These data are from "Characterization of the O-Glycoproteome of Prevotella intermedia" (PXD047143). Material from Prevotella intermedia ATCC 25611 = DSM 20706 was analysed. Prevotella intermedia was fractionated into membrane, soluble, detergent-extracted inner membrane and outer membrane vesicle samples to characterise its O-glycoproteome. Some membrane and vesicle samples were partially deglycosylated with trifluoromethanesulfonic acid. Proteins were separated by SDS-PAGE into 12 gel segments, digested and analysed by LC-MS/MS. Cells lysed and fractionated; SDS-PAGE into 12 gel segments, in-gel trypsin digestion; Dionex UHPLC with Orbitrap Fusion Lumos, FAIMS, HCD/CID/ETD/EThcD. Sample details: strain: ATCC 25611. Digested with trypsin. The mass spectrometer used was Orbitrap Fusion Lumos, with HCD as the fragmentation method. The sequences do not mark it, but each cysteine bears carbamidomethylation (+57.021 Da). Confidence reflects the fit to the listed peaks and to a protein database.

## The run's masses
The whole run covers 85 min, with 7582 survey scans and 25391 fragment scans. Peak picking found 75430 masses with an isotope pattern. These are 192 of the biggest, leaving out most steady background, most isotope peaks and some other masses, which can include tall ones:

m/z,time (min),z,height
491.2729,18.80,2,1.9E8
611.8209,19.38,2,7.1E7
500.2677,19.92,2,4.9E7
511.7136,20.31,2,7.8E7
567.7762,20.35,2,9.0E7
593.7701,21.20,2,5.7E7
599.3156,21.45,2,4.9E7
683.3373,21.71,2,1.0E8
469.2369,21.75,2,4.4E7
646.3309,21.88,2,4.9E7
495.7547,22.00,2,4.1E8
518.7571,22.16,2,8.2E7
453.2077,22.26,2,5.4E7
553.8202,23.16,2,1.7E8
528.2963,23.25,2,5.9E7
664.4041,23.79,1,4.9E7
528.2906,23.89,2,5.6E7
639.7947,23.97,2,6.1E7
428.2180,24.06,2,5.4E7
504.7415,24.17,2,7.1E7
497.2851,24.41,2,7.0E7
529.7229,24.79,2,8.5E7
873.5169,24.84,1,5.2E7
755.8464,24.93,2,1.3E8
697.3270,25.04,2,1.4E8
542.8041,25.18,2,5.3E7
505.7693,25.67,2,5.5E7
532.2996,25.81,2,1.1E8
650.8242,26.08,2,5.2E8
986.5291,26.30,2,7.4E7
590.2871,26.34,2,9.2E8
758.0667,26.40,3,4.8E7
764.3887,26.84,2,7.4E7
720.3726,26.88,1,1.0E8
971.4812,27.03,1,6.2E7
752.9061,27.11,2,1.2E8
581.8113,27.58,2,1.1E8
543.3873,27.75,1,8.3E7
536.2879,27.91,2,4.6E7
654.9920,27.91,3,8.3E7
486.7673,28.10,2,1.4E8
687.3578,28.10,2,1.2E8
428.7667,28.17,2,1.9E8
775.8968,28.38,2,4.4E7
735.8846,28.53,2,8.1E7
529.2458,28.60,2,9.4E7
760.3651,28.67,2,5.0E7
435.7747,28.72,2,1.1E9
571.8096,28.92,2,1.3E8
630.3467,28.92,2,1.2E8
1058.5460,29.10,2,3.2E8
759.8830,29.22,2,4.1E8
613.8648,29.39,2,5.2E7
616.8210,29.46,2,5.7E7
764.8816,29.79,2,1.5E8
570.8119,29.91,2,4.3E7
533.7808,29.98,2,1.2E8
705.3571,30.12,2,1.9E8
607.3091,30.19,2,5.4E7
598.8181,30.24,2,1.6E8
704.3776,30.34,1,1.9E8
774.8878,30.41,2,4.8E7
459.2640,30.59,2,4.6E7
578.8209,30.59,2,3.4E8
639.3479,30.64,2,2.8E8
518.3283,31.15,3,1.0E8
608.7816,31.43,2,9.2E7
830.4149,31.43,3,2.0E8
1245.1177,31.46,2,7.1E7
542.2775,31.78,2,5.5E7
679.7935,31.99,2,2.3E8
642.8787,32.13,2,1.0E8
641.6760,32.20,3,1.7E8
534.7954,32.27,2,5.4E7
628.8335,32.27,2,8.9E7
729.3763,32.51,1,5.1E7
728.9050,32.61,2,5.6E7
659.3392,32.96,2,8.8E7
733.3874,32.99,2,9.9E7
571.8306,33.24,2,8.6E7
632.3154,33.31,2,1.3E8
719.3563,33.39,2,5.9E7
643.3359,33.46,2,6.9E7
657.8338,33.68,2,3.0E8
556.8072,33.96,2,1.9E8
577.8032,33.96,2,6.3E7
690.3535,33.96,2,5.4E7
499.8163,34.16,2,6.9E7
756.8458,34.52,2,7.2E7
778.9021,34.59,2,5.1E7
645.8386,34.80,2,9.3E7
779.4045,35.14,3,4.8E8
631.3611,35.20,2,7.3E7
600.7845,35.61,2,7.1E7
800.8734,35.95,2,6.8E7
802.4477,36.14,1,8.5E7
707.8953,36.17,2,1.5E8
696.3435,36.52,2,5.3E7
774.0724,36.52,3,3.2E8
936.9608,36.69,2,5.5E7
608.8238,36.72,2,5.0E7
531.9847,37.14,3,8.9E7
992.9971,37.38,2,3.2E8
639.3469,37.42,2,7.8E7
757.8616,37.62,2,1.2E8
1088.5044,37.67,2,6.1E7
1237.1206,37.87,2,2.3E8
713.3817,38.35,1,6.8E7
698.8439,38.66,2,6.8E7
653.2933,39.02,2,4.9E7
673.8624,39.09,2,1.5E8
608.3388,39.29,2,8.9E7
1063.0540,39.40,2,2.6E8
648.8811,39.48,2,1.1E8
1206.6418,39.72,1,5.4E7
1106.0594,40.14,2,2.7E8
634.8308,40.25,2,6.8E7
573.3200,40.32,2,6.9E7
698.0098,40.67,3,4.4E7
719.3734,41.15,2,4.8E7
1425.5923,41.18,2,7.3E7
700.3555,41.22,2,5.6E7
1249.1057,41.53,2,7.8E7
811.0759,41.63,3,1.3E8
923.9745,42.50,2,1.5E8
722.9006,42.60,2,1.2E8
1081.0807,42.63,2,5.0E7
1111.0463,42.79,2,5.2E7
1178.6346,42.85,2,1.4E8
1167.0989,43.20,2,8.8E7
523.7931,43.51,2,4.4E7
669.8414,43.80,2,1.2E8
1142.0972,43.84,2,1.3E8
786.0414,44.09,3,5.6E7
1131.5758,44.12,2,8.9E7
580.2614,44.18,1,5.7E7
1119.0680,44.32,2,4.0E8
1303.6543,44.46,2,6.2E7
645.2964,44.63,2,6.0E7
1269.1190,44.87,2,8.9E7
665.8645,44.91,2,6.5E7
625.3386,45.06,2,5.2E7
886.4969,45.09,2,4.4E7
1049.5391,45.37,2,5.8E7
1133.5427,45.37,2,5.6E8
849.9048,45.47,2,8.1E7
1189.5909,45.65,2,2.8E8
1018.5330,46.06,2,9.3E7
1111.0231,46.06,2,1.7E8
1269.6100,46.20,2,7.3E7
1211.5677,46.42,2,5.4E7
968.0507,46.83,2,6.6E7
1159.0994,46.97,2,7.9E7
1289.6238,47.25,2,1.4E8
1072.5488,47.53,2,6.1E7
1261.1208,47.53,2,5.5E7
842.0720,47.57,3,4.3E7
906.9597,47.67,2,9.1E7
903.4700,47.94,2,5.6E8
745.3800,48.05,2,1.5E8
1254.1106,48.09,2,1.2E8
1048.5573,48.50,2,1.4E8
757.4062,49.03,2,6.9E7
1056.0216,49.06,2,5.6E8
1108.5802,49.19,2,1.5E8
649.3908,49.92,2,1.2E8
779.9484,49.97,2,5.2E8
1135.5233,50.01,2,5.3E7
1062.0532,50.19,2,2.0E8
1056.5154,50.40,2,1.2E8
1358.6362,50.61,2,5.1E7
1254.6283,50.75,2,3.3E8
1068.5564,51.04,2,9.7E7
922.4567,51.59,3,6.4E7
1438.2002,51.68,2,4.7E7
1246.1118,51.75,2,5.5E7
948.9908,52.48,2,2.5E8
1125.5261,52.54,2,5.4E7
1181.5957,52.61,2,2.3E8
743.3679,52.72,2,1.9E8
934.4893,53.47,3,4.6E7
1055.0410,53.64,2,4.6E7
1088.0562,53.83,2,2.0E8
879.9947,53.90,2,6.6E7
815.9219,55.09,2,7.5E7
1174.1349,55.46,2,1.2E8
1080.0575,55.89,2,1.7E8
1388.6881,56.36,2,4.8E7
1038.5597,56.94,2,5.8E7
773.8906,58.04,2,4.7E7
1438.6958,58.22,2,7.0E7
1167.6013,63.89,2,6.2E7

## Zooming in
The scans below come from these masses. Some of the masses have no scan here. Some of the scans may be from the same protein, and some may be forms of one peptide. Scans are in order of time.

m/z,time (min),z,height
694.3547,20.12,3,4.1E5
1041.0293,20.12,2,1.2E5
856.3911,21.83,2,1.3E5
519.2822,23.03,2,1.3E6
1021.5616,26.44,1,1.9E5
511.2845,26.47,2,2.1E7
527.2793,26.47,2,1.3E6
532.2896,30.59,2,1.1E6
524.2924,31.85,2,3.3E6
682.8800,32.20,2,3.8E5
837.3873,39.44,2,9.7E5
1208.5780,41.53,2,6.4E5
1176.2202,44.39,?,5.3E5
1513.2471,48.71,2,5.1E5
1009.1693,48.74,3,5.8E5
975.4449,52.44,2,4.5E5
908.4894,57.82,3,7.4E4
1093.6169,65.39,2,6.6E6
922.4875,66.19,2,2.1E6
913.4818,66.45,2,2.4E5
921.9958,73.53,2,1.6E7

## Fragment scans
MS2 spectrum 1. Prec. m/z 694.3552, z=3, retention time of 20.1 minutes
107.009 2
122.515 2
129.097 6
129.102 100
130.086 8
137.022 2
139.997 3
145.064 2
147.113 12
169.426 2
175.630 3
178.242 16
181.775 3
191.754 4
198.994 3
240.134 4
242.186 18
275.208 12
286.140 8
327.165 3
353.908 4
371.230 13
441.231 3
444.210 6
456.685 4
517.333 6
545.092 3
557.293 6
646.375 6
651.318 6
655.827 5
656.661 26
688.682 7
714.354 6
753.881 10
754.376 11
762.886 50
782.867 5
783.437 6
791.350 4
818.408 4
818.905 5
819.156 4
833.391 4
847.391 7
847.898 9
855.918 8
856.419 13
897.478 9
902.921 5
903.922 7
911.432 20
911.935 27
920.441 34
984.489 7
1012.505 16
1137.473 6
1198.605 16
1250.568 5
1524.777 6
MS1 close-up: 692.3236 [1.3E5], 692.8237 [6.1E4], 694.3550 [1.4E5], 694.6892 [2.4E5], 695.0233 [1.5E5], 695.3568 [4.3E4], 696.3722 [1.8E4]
Shortlist: {"IKEGEPTQSVDNHEEIKK": "99%"}
Source protein: Pyrophosphate--fructose 6-phosphate 1-phosphotransferase (pfp, A0A1P8JKN4)
Ions assigned:
129.102  y1-H2O
130.086  y1-NH3
147.113  y1
242.186  b2
275.208  y2
327.165  internal PTQ
371.230  b3
444.210  internal KEGE
517.333  y4
557.293  b5
646.375  y5
656.661  y17³⁺
688.682  prec-NH3³⁺
714.354  y12²⁺
753.881  y13-H2O²⁺
754.376  y13-NH3²⁺
762.886  y13²⁺
782.867  b14²⁺
783.437  y6
818.408  y14-H2O²⁺
818.905  y14-H2O²⁺ 13C
847.391  b15²⁺
847.898  b15²⁺ 13C
855.918  y15²⁺
856.419  y15²⁺ 13C
897.478  y7
903.922  b16²⁺
911.432  y16-H2O²⁺
911.935  y16-NH3²⁺
920.441  y16²⁺
984.489  y17²⁺
1012.505  y8
1198.605  y10
1524.777  y13

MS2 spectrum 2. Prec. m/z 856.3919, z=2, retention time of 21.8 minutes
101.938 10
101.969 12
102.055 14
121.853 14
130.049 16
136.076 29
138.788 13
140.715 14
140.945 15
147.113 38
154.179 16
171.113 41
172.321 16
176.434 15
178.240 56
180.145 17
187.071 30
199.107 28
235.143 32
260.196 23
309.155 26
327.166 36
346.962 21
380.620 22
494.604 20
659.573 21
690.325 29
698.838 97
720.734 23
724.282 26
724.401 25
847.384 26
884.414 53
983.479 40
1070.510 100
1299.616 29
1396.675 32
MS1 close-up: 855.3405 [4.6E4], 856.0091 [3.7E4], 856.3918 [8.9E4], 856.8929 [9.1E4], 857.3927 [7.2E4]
Shortlist: {"EGEPTQSVDNHEEIK": "99%"}
Source protein: Pyrophosphate--fructose 6-phosphate 1-phosphotransferase (pfp, A0A1P8JKN4)
Ions assigned:
102.055  a1
147.113  y1
171.113  internal PT-CO
187.071  b2
199.107  internal PT
260.196  y2
309.155  internal PTQ-H2O
327.166  internal PTQ
690.325  y12-NH3²⁺
698.838  y12²⁺
847.384  prec-H2O²⁺
884.414  y7
983.479  y8
1070.510  y9
1299.616  y11
1396.675  y12

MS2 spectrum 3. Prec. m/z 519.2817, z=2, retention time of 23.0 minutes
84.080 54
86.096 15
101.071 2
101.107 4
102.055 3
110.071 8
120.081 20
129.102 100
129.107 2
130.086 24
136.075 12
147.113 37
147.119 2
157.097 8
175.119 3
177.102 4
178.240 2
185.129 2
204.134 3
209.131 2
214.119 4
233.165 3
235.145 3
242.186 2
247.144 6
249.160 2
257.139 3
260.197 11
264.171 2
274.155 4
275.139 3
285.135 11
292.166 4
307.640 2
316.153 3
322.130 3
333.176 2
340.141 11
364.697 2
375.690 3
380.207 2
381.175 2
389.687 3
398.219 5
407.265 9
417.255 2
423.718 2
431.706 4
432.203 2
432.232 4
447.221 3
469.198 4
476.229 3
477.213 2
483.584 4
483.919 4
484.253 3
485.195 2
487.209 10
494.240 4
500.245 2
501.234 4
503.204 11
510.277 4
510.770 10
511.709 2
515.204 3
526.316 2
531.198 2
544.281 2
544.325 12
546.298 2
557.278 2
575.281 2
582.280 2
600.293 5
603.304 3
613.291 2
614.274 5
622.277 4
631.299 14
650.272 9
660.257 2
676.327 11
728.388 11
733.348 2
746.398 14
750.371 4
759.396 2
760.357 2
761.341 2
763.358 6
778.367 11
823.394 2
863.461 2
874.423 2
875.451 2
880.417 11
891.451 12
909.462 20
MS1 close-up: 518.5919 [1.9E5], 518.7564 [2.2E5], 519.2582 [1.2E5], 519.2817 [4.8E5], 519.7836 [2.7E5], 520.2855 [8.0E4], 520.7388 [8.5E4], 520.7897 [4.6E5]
Shortlist: {"KYW[Oxidation]HFIK": "90%"}
Source protein: Pyrophosphate--fructose 6-phosphate 1-phosphotransferase (pfp, A0A1P8JKN4)
Ions assigned:
84.080  K-NH3 immonium
86.096  L/I immonium
101.107  a1
110.071  H immonium
120.081  F immonium
129.102  y1-H2O
130.086  y1-NH3
136.075  Y immonium
147.113  y1
242.186  y2-H2O
257.139  internal HF-CO
260.197  y2
264.171  a2
274.155  b2-H2O
275.139  b2-NH3
285.135  internal HF
292.166  b2
307.640  b4-NH3²⁺
316.153  b4²⁺
340.141  internal W[Oxidation]H
381.175  b5-NH3²⁺
389.687  b5²⁺
398.219  internal HFI
407.265  y3
476.229  b3-H2O
477.213  b3-NH3
487.209  internal W[Oxidation]HF
494.240  b3
503.204  internal YW[Oxidation]H
510.277  prec-H2O²⁺
510.770  prec-NH3²⁺
526.316  y4-H2O
544.325  y4
600.293  internal W[Oxidation]HFI
603.304  a4
613.291  b4-H2O
614.274  b4-NH3
631.299  b4
650.272  internal YW[Oxidation]HF
746.398  y5
750.371  a5
760.357  b5-H2O
761.341  b5-NH3
778.367  b5
863.461  a6
874.423  b6-NH3
891.451  b6
909.462  y6

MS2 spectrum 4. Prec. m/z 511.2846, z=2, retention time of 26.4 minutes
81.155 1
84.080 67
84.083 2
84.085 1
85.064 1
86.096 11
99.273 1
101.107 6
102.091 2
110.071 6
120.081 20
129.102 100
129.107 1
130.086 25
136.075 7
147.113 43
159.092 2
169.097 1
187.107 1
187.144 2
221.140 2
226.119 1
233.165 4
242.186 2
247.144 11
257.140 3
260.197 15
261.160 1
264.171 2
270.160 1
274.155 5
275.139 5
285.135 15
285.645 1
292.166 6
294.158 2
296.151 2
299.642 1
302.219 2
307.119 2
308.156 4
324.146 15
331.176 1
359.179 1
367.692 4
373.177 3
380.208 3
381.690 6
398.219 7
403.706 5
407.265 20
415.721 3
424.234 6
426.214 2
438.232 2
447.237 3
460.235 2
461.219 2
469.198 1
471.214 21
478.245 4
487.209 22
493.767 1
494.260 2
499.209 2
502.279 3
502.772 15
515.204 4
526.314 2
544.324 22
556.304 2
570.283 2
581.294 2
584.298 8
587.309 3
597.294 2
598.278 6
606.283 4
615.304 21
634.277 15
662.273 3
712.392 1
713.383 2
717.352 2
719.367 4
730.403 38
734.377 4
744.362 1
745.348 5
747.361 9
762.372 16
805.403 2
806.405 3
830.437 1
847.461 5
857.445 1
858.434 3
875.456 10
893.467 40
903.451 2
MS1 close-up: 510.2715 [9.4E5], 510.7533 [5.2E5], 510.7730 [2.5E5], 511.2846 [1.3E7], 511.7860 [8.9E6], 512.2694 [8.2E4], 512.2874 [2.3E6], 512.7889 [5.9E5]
Against scan 3, this peptide measures about 15.99 Da lighter. Recurring here: that scan's b2, y1, y2, y3 and y4. Shifted by that mass, divided by the ion's charge: scan 3's b3 to 478.245, b4 to 615.304, b4²⁺ to 308.156, b5 to 762.372, b5²⁺ to 381.690.
Shortlist: {"KYWHFIK": "99%"}
Source protein: Pyrophosphate--fructose 6-phosphate 1-phosphotransferase (pfp, A0A1P8JKN4)
Ions assigned:
84.080  K-NH3 immonium
86.096  L/I immonium
101.107  a1
110.071  H immonium
120.081  F immonium
129.102  y1-H2O
130.086  y1-NH3
136.075  Y immonium
147.113  y1
159.092  W immonium
233.165  internal FI-CO
242.186  y2-H2O
257.140  internal HF-CO
260.197  y2
261.160  internal FI
264.171  a2
274.155  b2-H2O
275.139  b2-NH3
285.135  internal HF
292.166  b2
296.151  internal WH-CO
299.642  b4-NH3²⁺
308.156  b4²⁺
324.146  internal WH
373.177  b5-NH3²⁺
381.690  b5²⁺
398.219  internal HFI
407.265  y3
438.232  b6²⁺
447.237  y6²⁺
460.235  b3-H2O
461.219  b3-NH3
471.214  internal WHF
478.245  b3
487.209  internal YWH
502.279  prec-H2O²⁺
502.772  prec-NH3²⁺
526.314  y4-H2O
544.324  y4
584.298  internal WHFI
587.309  a4
597.294  b4-H2O
598.278  b4-NH3
615.304  b4
634.277  internal YWHF
713.383  y5-NH3
730.403  y5
734.377  a5
744.362  b5-H2O
745.348  b5-NH3
762.372  b5
847.461  a6
857.445  b6-H2O
858.434  b6-NH3
875.456  b6
893.467  y6

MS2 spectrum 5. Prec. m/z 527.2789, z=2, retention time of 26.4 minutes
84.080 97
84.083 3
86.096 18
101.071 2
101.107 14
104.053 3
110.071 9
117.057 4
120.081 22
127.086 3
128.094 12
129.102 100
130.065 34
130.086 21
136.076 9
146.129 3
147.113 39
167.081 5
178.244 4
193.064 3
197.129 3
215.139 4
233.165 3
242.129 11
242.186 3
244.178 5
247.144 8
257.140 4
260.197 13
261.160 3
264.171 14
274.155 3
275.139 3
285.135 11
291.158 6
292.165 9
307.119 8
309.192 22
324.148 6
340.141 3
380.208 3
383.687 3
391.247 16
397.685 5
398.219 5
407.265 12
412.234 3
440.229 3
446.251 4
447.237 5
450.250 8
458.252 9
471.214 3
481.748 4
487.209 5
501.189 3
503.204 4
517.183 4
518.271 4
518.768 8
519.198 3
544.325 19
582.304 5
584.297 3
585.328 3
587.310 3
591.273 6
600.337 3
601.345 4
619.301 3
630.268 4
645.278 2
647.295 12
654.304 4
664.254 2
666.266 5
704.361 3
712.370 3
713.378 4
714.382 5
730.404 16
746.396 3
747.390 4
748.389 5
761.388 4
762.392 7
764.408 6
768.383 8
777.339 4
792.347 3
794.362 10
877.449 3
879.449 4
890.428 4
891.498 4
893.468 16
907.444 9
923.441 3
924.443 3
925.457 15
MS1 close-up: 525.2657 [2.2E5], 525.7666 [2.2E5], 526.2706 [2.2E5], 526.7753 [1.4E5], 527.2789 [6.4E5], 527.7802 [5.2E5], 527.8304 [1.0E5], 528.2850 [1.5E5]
Relative to scan 4, this peptide measures about 31.99 Da heavier. The peaks in common include that scan's b2, y1, y2, y3 and y4. Moved by the same mass, divided by the ion's charge: that scan's b4 to 647.295, b4²⁺ to 324.148, b5 to 794.362, b5²⁺ to 397.685, b6 to 907.444.
Shortlist: {"KYW[Dioxidation]HFIK": "90%"}
Source protein: Pyrophosphate--fructose 6-phosphate 1-phosphotransferase (pfp, A0A1P8JKN4)
Ions assigned:
84.080  K-NH3 immonium
86.096  L/I immonium
101.107  a1
110.071  H immonium
120.081  F immonium
129.102  y1-H2O
130.086  y1-NH3
136.076  Y immonium
147.113  y1
242.186  y2-H2O
260.197  y2
264.171  a2
274.155  b2-H2O
275.139  b2-NH3
292.165  b2
324.148  b4²⁺
397.685  b5²⁺
398.219  internal HFI
407.265  y3
503.204  internal W[Dioxidation]HF
518.271  prec-H2O²⁺
518.768  prec-NH3²⁺
519.198  internal YW[Dioxidation]H
544.325  y4
619.301  a4
630.268  b4-NH3
647.295  b4
666.266  internal YW[Dioxidation]HF
762.392  y5
777.339  b5-NH3
794.362  b5
879.449  a6
890.428  b6-NH3
907.444  b6
925.457  y6

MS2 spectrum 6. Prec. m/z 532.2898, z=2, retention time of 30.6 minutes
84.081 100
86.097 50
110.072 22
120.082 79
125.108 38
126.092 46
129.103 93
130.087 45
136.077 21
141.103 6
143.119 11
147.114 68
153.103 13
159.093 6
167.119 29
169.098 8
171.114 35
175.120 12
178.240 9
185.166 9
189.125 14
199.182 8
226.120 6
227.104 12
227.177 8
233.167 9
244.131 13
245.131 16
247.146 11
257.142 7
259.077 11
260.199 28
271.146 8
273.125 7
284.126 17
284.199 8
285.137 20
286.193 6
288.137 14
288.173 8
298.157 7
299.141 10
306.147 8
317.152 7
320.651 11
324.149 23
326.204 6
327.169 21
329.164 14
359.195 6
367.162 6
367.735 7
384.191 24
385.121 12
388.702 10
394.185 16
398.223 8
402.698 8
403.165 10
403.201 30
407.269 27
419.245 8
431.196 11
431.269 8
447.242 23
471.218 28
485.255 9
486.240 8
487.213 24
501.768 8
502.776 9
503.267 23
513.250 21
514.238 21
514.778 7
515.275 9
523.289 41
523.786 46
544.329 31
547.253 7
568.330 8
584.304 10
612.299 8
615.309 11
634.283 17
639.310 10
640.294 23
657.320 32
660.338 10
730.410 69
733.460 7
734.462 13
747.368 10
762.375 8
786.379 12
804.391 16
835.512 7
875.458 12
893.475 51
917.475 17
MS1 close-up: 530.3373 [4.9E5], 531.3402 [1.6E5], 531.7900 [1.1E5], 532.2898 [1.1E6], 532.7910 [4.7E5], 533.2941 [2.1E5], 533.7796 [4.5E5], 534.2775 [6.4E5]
Relative to scan 4, this peptide measures about 42.01 Da heavier. Shared peaks include scan 4's y1, y2, y3, y4, y5, y6 and y6²⁺. Shifted by that mass, divided by the ion's charge: scan 4's b4 to 657.320, b4²⁺ to 329.164, b5 to 804.391, b5²⁺ to 402.698, b6 to 917.475.
Shortlist: {"[Acetyl]-KYWHFIK": "90%"}
Source protein: Pyrophosphate--fructose 6-phosphate 1-phosphotransferase (pfp, A0A1P8JKN4)
Ions assigned:
84.081  K-NH3 immonium
86.097  L/I immonium
110.072  H immonium
120.082  F immonium
129.103  y1-H2O
130.087  y1-NH3
136.077  Y immonium
143.119  a1
147.114  y1
159.093  W immonium
171.114  b1
257.142  internal HF-CO
260.199  y2
285.137  internal HF
317.152  b2-NH3
320.651  b4-NH3²⁺
324.149  internal WH
329.164  b4²⁺
394.185  b5-NH3²⁺
398.223  internal HFI
402.698  b5²⁺
407.269  y3
447.242  y6²⁺
471.218  internal WHF
487.213  internal YWH
523.289  prec-H2O²⁺
523.786  prec-NH3²⁺
544.329  y4
584.304  internal WHFI
634.283  internal YWHF
639.310  b4-H2O
640.294  b4-NH3
657.320  b4
730.410  y5
786.379  b5-H2O
804.391  b5
893.475  y6
917.475  b6

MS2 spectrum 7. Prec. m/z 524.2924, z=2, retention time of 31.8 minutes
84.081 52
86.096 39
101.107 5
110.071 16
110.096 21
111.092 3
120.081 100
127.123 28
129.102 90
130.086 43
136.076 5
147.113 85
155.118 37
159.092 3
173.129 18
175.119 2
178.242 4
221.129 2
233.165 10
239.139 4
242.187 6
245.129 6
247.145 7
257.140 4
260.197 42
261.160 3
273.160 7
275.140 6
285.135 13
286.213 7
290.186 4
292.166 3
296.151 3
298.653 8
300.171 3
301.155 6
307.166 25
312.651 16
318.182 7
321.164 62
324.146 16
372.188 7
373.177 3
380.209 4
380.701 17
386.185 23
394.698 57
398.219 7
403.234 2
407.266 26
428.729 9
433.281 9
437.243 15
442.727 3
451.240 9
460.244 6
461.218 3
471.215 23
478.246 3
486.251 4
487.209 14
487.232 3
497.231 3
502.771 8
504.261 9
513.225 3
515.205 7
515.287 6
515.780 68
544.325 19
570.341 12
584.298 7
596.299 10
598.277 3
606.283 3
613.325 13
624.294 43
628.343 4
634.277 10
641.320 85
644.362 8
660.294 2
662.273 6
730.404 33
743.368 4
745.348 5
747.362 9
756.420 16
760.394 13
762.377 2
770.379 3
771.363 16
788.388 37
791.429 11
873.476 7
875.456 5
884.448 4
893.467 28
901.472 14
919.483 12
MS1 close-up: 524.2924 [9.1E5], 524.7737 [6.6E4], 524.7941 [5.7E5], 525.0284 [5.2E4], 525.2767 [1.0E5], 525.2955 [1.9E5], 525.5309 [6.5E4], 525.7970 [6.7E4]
Compared with scan 4, this peptide measures about 26.02 Da heavier. Recurring here: scan 4's y1, y2, y3, y4, y5 and y6. Moved by the same mass, divided by the ion's charge: that scan's b2 to 318.182, b3 to 504.261, b4 to 641.320, b4²⁺ to 321.164, b5 to 788.388.
Shortlist: {"[Delta:H(2)C(2)]-KYWHFIK": "90%"}
Source protein: Pyrophosphate--fructose 6-phosphate 1-phosphotransferase (pfp, A0A1P8JKN4)
Ions assigned:
84.081  K-NH3 immonium
86.096  L/I immonium
101.107  K immonium
110.071  H immonium
120.081  F immonium
127.123  a1
129.102  y1-H2O
130.086  y1-NH3
136.076  Y immonium
147.113  y1
155.118  b1
159.092  W immonium
233.165  internal FI-CO
242.187  y2-H2O
257.140  internal HF-CO
260.197  y2
261.160  internal FI
285.135  internal HF
290.186  a2
296.151  internal WH-CO
300.171  b2-H2O
301.155  b2-NH3
312.651  b4-NH3²⁺
318.182  b2
321.164  b4²⁺
324.146  internal WH
386.185  b5-NH3²⁺
394.698  b5²⁺
398.219  internal HFI
407.266  y3
442.727  b6-NH3²⁺
451.240  b6²⁺
471.215  internal WHF
486.251  b3-H2O
487.209  internal YWH
487.232  b3-NH3
504.261  b3
515.287  prec-H2O²⁺
515.780  prec-NH3²⁺
544.325  y4
584.298  internal WHFI
613.325  a4
624.294  b4-NH3
634.277  internal YWHF
641.320  b4
730.404  y5
760.394  a5
770.379  b5-H2O
771.363  b5-NH3
788.388  b5
873.476  a6
884.448  b6-NH3
893.467  y6
901.472  b6

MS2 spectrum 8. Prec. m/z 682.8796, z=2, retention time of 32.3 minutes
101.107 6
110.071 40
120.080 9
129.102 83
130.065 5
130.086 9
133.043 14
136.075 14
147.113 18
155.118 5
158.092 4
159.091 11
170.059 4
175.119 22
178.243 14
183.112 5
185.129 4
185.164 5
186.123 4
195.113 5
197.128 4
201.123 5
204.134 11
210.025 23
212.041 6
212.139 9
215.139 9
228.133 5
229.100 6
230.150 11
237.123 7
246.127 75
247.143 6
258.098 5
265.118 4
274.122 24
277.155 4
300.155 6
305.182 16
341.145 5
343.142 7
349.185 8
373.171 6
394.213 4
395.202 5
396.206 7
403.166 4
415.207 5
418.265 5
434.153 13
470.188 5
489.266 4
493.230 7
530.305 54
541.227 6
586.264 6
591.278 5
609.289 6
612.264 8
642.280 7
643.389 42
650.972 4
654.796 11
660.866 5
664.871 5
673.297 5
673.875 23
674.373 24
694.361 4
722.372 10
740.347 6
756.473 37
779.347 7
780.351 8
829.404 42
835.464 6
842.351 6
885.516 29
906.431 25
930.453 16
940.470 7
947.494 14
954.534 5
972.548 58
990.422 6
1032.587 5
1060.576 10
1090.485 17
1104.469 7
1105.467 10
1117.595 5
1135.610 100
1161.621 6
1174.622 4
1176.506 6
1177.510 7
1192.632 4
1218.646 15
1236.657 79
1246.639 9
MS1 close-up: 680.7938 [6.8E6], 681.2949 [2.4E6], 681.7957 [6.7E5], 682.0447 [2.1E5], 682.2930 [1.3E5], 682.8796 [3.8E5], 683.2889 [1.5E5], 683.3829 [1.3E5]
Shortlist: {"KTYSELIGNIAR": "99%"}
Source protein: Pyrophosphate--fructose 6-phosphate 1-phosphotransferase (pfp, A0A1P8JKN4)
Ions assigned:
101.107  a1
136.075  Y immonium
158.092  y1-NH3
175.119  y1
185.129  internal IA
212.139  b2-H2O
228.133  internal NI
230.150  b2
237.123  internal TY-CO
265.118  internal TY
493.230  internal YSEL
530.305  y5
591.278  b5-H2O
609.289  b5
643.389  y6
673.875  prec-H2O²⁺
674.373  prec-NH3²⁺
722.372  b6
756.473  y7
835.464  b7
885.516  y8
954.534  y9-H2O
972.548  y9
1117.595  y10-H2O
1135.610  y10
1218.646  y11-H2O
1236.657  y11

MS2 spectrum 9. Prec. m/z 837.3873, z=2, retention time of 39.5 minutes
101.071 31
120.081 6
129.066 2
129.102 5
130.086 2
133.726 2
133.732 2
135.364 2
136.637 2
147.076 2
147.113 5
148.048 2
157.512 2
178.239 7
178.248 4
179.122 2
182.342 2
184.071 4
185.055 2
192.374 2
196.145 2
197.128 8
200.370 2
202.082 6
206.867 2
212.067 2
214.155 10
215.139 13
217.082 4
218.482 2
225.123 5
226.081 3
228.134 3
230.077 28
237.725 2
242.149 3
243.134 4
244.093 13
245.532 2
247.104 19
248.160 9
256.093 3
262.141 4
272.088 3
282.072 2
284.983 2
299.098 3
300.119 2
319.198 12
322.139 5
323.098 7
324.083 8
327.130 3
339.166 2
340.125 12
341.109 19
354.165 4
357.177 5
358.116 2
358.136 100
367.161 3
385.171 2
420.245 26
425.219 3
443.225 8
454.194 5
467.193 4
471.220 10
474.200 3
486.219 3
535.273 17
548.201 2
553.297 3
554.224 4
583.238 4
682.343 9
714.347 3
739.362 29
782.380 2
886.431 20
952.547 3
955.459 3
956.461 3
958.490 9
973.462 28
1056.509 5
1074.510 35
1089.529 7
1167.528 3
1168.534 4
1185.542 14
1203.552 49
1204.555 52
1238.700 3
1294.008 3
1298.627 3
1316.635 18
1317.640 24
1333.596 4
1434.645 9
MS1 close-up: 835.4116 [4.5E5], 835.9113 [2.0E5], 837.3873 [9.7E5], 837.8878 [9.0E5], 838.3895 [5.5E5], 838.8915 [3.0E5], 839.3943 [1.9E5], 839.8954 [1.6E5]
Shortlist: {"NDQIETSFGFDTATK": "99%"}
Source protein: Pyrophosphate--fructose 6-phosphate 1-phosphotransferase (pfp, A0A1P8JKN4)
Ions assigned:
101.071  Q immonium
120.081  F immonium
129.102  y1-H2O
130.086  y1-NH3
147.113  y1
202.082  a2
212.067  b2-H2O
214.155  internal QI-CO
215.139  internal IE-CO
217.082  internal DT
225.123  internal IE-H2O
230.077  b2
242.149  internal QI
243.134  internal IE
244.093  internal DQ
248.160  y2
319.198  y3
340.125  b3-H2O
341.109  b3-NH3
357.177  internal DQI
358.136  b3
420.245  y4
443.225  a4
454.194  b4-NH3
467.193  internal FGFD
471.220  b4
486.219  internal DQIE
535.273  y5
583.238  b5-NH3
682.343  y6
739.362  y7
886.431  y8
955.459  y9-H2O
956.461  y9-H2O 13C
973.462  y9
1056.509  y10-H2O
1074.510  y10
1185.542  y11-H2O
1203.552  y11
1204.555  y11 13C
1298.627  y12-H2O
1316.635  y12
1317.640  y12 13C

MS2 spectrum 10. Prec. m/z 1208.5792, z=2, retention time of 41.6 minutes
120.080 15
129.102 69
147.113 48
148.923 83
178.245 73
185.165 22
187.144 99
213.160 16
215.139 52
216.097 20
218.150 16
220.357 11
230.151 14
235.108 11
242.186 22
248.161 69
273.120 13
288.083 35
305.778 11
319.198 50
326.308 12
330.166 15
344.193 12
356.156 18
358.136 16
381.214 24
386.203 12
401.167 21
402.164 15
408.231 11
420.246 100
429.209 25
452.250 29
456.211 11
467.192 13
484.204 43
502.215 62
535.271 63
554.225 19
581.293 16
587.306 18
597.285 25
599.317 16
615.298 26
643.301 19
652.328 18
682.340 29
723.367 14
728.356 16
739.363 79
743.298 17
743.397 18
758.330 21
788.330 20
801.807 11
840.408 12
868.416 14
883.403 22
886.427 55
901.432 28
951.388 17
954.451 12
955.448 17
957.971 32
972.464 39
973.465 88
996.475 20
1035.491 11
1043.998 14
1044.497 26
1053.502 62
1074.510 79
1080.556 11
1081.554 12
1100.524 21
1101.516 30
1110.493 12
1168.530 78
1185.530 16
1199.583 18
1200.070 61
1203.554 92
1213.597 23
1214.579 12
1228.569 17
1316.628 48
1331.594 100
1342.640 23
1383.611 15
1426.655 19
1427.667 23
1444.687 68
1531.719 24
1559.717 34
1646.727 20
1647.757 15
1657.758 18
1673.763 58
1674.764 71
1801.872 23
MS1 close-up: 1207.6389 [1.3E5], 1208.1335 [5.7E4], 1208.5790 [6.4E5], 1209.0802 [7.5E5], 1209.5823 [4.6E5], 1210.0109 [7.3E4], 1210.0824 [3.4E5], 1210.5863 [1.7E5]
Against scan 9, the neutral mass is about 742.38 Da heavier. Recurring here: that scan's y5, y6, y7, y8, y9, y10, y11 and y12. Shifted by that mass: that scan's b2 to 972.464 (b9 here), b3 to 1100.524 (b10 here), b4 to 1213.597 (b11 here).
Shortlist: {"TIDGDLKNDQIETSFGFDTATK": "99%"}
Source protein: Pyrophosphate--fructose 6-phosphate 1-phosphotransferase (pfp, A0A1P8JKN4)
Ions assigned:
120.080  F immonium
129.102  y1-H2O
147.113  y1
187.144  a2
215.139  b2
230.151  y2-H2O
235.108  internal SF
242.186  internal LK
248.161  y2
288.083  internal DGD
319.198  y3
330.166  b3
358.136  internal NDQ
401.167  internal IDGD
420.246  y4
467.192  internal FGFD
484.204  b5-H2O
502.215  b5
535.271  y5
587.306  a6
597.285  b6-H2O
615.298  b6
682.340  y6
739.363  y7
743.397  b7
840.408  b8-NH3
868.416  y8-H2O
886.427  y8
901.432  y16²⁺
954.451  b9-H2O
957.971  y17²⁺
972.464  b9
973.465  y9
1035.491  y19-NH3²⁺
1043.998  y19²⁺
1044.497  y19²⁺ 13C
1074.510  y10
1100.524  b10
1101.516  y20²⁺
1199.583  prec-H2O²⁺
1200.070  prec-NH3²⁺
1203.554  y11
1213.597  b11
1316.628  y12
1342.640  b12
1426.655  b13-NH3
1427.667  y13-NH3
1444.687  y13
1559.717  y14
1673.763  y15
1674.764  y15 13C
1801.872  y16

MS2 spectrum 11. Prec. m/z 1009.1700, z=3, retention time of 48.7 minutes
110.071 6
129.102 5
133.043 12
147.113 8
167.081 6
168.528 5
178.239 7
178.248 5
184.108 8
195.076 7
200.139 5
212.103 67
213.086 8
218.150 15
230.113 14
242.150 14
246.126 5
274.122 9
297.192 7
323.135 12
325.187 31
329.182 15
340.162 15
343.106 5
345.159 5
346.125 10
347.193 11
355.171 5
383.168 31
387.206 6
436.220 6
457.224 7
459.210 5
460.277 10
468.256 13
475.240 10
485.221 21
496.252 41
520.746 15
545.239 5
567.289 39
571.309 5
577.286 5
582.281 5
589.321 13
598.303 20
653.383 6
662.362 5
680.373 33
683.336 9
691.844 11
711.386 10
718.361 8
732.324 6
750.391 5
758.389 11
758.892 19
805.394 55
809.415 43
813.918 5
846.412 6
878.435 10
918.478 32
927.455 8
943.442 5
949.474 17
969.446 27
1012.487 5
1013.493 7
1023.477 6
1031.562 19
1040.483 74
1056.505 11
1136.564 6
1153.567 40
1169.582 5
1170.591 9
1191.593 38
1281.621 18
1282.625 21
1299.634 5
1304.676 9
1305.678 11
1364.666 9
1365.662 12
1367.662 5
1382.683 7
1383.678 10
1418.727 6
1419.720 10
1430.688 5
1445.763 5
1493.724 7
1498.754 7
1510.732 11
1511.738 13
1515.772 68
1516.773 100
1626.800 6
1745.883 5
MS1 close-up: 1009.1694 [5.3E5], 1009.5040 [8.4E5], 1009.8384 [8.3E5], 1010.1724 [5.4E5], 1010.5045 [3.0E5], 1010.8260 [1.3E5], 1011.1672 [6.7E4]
Shortlist: {"SASHIALECALQTQPNICLISEEIEAK": "99%"}
Source protein: Pyrophosphate--fructose 6-phosphate 1-phosphotransferase (pfp, A0A1P8JKN4)
Ions assigned:
110.071  H immonium
129.102  y1-H2O
133.043  C(cam) immonium
147.113  y1
184.108  internal PN-CO
200.139  y2-H2O
212.103  internal PN
218.150  y2
230.113  internal QT
242.150  internal LQ
246.126  internal IC-CO
274.122  internal IC
325.187  internal PNI
329.182  y3-H2O
340.162  internal QPN
345.159  internal CAL
346.125  internal SEE
347.193  y3
355.171  a4
383.168  b4
387.206  internal ICL
459.210  internal ISEE
460.277  y4
468.256  a5
485.221  internal PNIC
496.252  b5
520.746  b10²⁺
567.289  b6
571.309  y5-H2O
577.286  b11²⁺
589.321  y5
598.303  internal PNICL
662.362  b7-H2O
680.373  b7
691.844  b13²⁺
711.386  internal PNICLI
718.361  y6
758.389  y13²⁺
758.892  y13²⁺ 13C
805.394  y7
809.415  b8
918.478  y8
969.446  b9
1012.487  a10
1031.562  y9
1040.483  b10
1153.567  b11
1191.593  y10
1281.621  b12
1282.625  b12 13C
1304.676  y11
1305.678  y11 13C
1364.666  b13-H2O
1365.662  b13-H2O 13C
1382.683  b13
1383.678  b13 13C
1418.727  y12
1498.754  y13-NH3
1510.732  b14
1511.738  b14 13C
1515.772  y13
1516.773  y13 13C
1626.800  y14-NH3

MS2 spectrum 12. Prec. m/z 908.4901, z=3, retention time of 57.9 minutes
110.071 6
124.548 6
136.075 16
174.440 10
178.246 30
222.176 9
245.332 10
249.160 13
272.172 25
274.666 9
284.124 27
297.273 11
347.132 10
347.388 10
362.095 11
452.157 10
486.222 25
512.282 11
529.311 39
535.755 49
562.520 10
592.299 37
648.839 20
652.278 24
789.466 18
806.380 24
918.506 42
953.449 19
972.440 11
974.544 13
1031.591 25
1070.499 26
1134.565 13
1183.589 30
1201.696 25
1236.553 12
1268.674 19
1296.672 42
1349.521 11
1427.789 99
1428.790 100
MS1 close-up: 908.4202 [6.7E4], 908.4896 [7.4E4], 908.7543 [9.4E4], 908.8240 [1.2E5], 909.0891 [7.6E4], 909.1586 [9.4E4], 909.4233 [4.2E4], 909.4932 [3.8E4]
Shortlist: {"AHDGRN[Deamidated]YGVVLIPEGLIEFIPSIGR": "85%"}
Source protein: Pyrophosphate--fructose 6-phosphate 1-phosphotransferase (pfp, A0A1P8JKN4)
Ions assigned:
110.071  H immonium
136.075  Y immonium
284.124  internal PEG
486.222  b9²⁺
512.282  y5-NH3
529.311  y5
535.755  b10²⁺
592.299  b11²⁺
648.839  b12²⁺
652.278  b6
789.466  y7
918.506  y8
1031.591  y9
1070.499  b10
1183.589  b11
1201.696  y11
1268.674  a12
1296.672  b12
1427.789  y13
1428.790  y13 13C

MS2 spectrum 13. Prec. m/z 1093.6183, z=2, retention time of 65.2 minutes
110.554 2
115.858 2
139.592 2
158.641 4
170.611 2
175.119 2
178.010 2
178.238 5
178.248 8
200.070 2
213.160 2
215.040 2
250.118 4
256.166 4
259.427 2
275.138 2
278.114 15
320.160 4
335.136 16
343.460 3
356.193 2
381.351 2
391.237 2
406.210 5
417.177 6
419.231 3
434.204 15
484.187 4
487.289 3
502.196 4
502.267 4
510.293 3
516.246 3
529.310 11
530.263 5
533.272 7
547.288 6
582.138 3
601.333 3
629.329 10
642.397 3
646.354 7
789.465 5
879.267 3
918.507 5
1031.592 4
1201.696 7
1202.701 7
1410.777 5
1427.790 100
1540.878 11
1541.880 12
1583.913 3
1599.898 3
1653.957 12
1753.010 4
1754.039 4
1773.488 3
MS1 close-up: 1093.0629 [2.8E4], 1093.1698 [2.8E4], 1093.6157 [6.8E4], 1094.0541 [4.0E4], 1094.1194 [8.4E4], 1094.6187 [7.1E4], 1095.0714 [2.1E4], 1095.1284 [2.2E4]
Against scan 12, this peptide measures about 537.23 Da lighter. Recurring here: that scan's y5, y7, y8, y9, y11 and y13. Shifted by that mass: that scan's b10 to 533.272 (b5 here), b11 to 646.354 (b6 here).
Shortlist: {"NYGVVLIPEGLIEFIPSIGR": "99%"}
Source protein: Pyrophosphate--fructose 6-phosphate 1-phosphotransferase (pfp, A0A1P8JKN4)
Ions assigned:
175.119  y1
213.160  internal VL
250.118  a2
256.166  internal GVV
278.114  b2
320.160  internal YGV
335.136  b3
406.210  a4
417.177  b4-NH3
419.231  internal YGVV
434.204  b4
510.293  internal PEGLI
516.246  b5-NH3
529.310  y5
533.272  b5
629.329  b6-NH3
642.397  y6
646.354  b6
789.465  y7
918.507  y8
1031.592  y9
1201.696  y11
1202.701  y11 13C
1410.777  y13-NH3
1427.790  y13
1540.878  y14
1541.880  y14 13C
1653.957  y15

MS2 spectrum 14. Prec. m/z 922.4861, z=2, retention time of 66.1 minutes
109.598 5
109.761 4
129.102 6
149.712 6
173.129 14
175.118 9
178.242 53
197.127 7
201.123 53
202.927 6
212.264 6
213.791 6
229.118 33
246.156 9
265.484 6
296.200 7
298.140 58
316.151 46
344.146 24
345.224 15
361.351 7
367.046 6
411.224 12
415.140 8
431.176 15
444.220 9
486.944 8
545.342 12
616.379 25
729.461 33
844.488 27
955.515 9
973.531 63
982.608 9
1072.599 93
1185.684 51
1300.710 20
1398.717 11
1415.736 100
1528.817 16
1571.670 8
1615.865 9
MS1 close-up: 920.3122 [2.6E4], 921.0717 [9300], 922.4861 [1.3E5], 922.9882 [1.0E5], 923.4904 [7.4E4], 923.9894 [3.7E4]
Shortlist: {"DLSLN[Deamidated]DIVEDIATVVAR": "99%"}
Source protein: Pyrophosphate--fructose 6-phosphate 1-phosphotransferase (pfp, A0A1P8JKN4)
Ions assigned:
175.118  y1
201.123  a2
229.118  b2
246.156  y2
298.140  b3-H2O
316.151  b3
344.146  internal LN[Deamidated]D
345.224  y3
411.224  b4-H2O
431.176  internal SLN[Deamidated]D
545.342  y5
616.379  y6
729.461  y7
844.488  y8
955.515  y9-H2O
973.531  y9
1072.599  y10
1185.684  y11
1300.710  y12
1398.717  y13-NH3
1415.736  y13
1528.817  y14
1615.865  y15

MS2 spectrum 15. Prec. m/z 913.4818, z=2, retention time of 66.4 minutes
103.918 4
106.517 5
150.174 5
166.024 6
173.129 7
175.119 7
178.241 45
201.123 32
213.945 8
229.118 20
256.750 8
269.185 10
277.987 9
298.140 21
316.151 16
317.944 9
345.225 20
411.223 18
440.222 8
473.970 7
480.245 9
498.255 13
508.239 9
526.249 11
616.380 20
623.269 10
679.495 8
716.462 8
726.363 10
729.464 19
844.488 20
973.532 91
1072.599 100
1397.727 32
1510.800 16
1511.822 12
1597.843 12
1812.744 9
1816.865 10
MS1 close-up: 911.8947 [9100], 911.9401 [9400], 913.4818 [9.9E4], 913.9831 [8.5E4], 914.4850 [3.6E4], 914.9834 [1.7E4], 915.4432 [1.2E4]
Compared with scan 14, the neutral mass is about 18.01 Da lighter. Shared peaks include scan 14's b3, y1, y3, y6, y7, y8, y9 and y10. Shifted by that mass: scan 14's y13 to 1397.727, y14 to 1510.800, y15 to 1597.843.
Shortlist: {"DLSLN[Ammonia-loss]DIVEDIATVVAR": "75%"}
Source protein: Pyrophosphate--fructose 6-phosphate 1-phosphotransferase (pfp, A0A1P8JKN4), if the peptide is right
Ions assigned:
175.119  y1
201.123  a2
229.118  b2
298.140  b3-H2O
316.151  b3
345.225  y3
411.223  b4-H2O
498.255  a5
508.239  b5-H2O
526.249  b5
616.380  y6
623.269  b6-H2O
729.464  y7
844.488  y8
973.532  y9
1072.599  y10
1397.727  y13
1510.800  y14
1597.843  y15

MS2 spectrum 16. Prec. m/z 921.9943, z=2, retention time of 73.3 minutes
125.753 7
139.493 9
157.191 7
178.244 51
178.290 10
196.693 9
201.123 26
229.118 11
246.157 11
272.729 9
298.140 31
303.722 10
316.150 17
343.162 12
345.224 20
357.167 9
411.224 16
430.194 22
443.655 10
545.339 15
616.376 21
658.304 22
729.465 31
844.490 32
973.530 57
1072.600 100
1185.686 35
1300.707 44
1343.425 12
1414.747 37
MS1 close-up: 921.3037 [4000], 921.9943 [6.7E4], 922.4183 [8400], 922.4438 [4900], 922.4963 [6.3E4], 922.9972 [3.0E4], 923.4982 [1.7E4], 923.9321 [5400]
Against scan 14, this peptide measures about 0.98 Da lighter. Shared peaks include that scan's y5, y6, y7, y8, y9, y10, y11 and y12. Moved by the same mass: scan 14's y13 to 1414.747.
Shortlist: {"DLSLNDIVEDIATVVAR": "99%"}
Source protein: Pyrophosphate--fructose 6-phosphate 1-phosphotransferase (pfp, A0A1P8JKN4)
Ions assigned:
201.123  a2
229.118  b2
246.157  y2
298.140  b3-H2O
316.150  b3
343.162  internal LND
345.224  y3
411.224  b4-H2O
430.194  internal SLND
545.339  y5
616.376  y6
658.304  b6
729.465  y7
844.490  y8
973.530  y9
1072.600  y10
1185.686  y11
1300.707  y12
1414.747  y13

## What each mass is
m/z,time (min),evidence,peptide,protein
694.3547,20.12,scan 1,IKEGEPTQSVDNHEEIKK,pfp
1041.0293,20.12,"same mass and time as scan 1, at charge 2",IKEGEPTQSVDNHEEIKK,pfp
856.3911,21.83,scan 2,EGEPTQSVDNHEEIK,pfp
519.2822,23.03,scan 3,KYW[Oxidation]HFIK,pfp
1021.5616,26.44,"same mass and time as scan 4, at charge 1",KYWHFIK,pfp
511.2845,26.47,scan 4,KYWHFIK,pfp
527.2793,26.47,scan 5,KYW[Dioxidation]HFIK,pfp
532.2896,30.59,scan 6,[Acetyl]-KYWHFIK,pfp
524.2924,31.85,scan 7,[Delta:H(2)C(2)]-KYWHFIK,pfp
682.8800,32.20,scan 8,KTYSELIGNIAR,pfp
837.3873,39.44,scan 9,NDQIETSFGFDTATK,pfp
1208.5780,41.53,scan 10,TIDGDLKNDQIETSFGFDTATK,pfp
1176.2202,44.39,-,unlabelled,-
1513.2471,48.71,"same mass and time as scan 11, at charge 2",SASHIALECALQTQPNICLISEEIEAK,pfp
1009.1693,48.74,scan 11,SASHIALECALQTQPNICLISEEIEAK,pfp
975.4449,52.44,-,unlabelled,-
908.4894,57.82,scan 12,AHDGRN[Deamidated]YGVVLIPEGLIEFIPSIGR,pfp
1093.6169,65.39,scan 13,NYGVVLIPEGLIEFIPSIGR,pfp
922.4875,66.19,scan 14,DLSLN[Deamidated]DIVEDIATVVAR,pfp
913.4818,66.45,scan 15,DLSLN[Ammonia-loss]DIVEDIATVVAR (uncertain),"pfp, if the peptide is right"
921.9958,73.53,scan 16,DLSLNDIVEDIATVVAR,pfp

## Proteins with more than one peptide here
- Scans 1, 2, 3, 4, 5, 6, 7, 8, 9, 10, 11, 12, 13, 14 and 16: 10 peptides of Pyrophosphate--fructose 6-phosphate 1-phosphotransferase (pfp, A0A1P8JKN4). These scans cover residues 27-44, 199-231, 238-244, 249-292 and 294-318 of its 552 residues. Scan 15 may belong here too.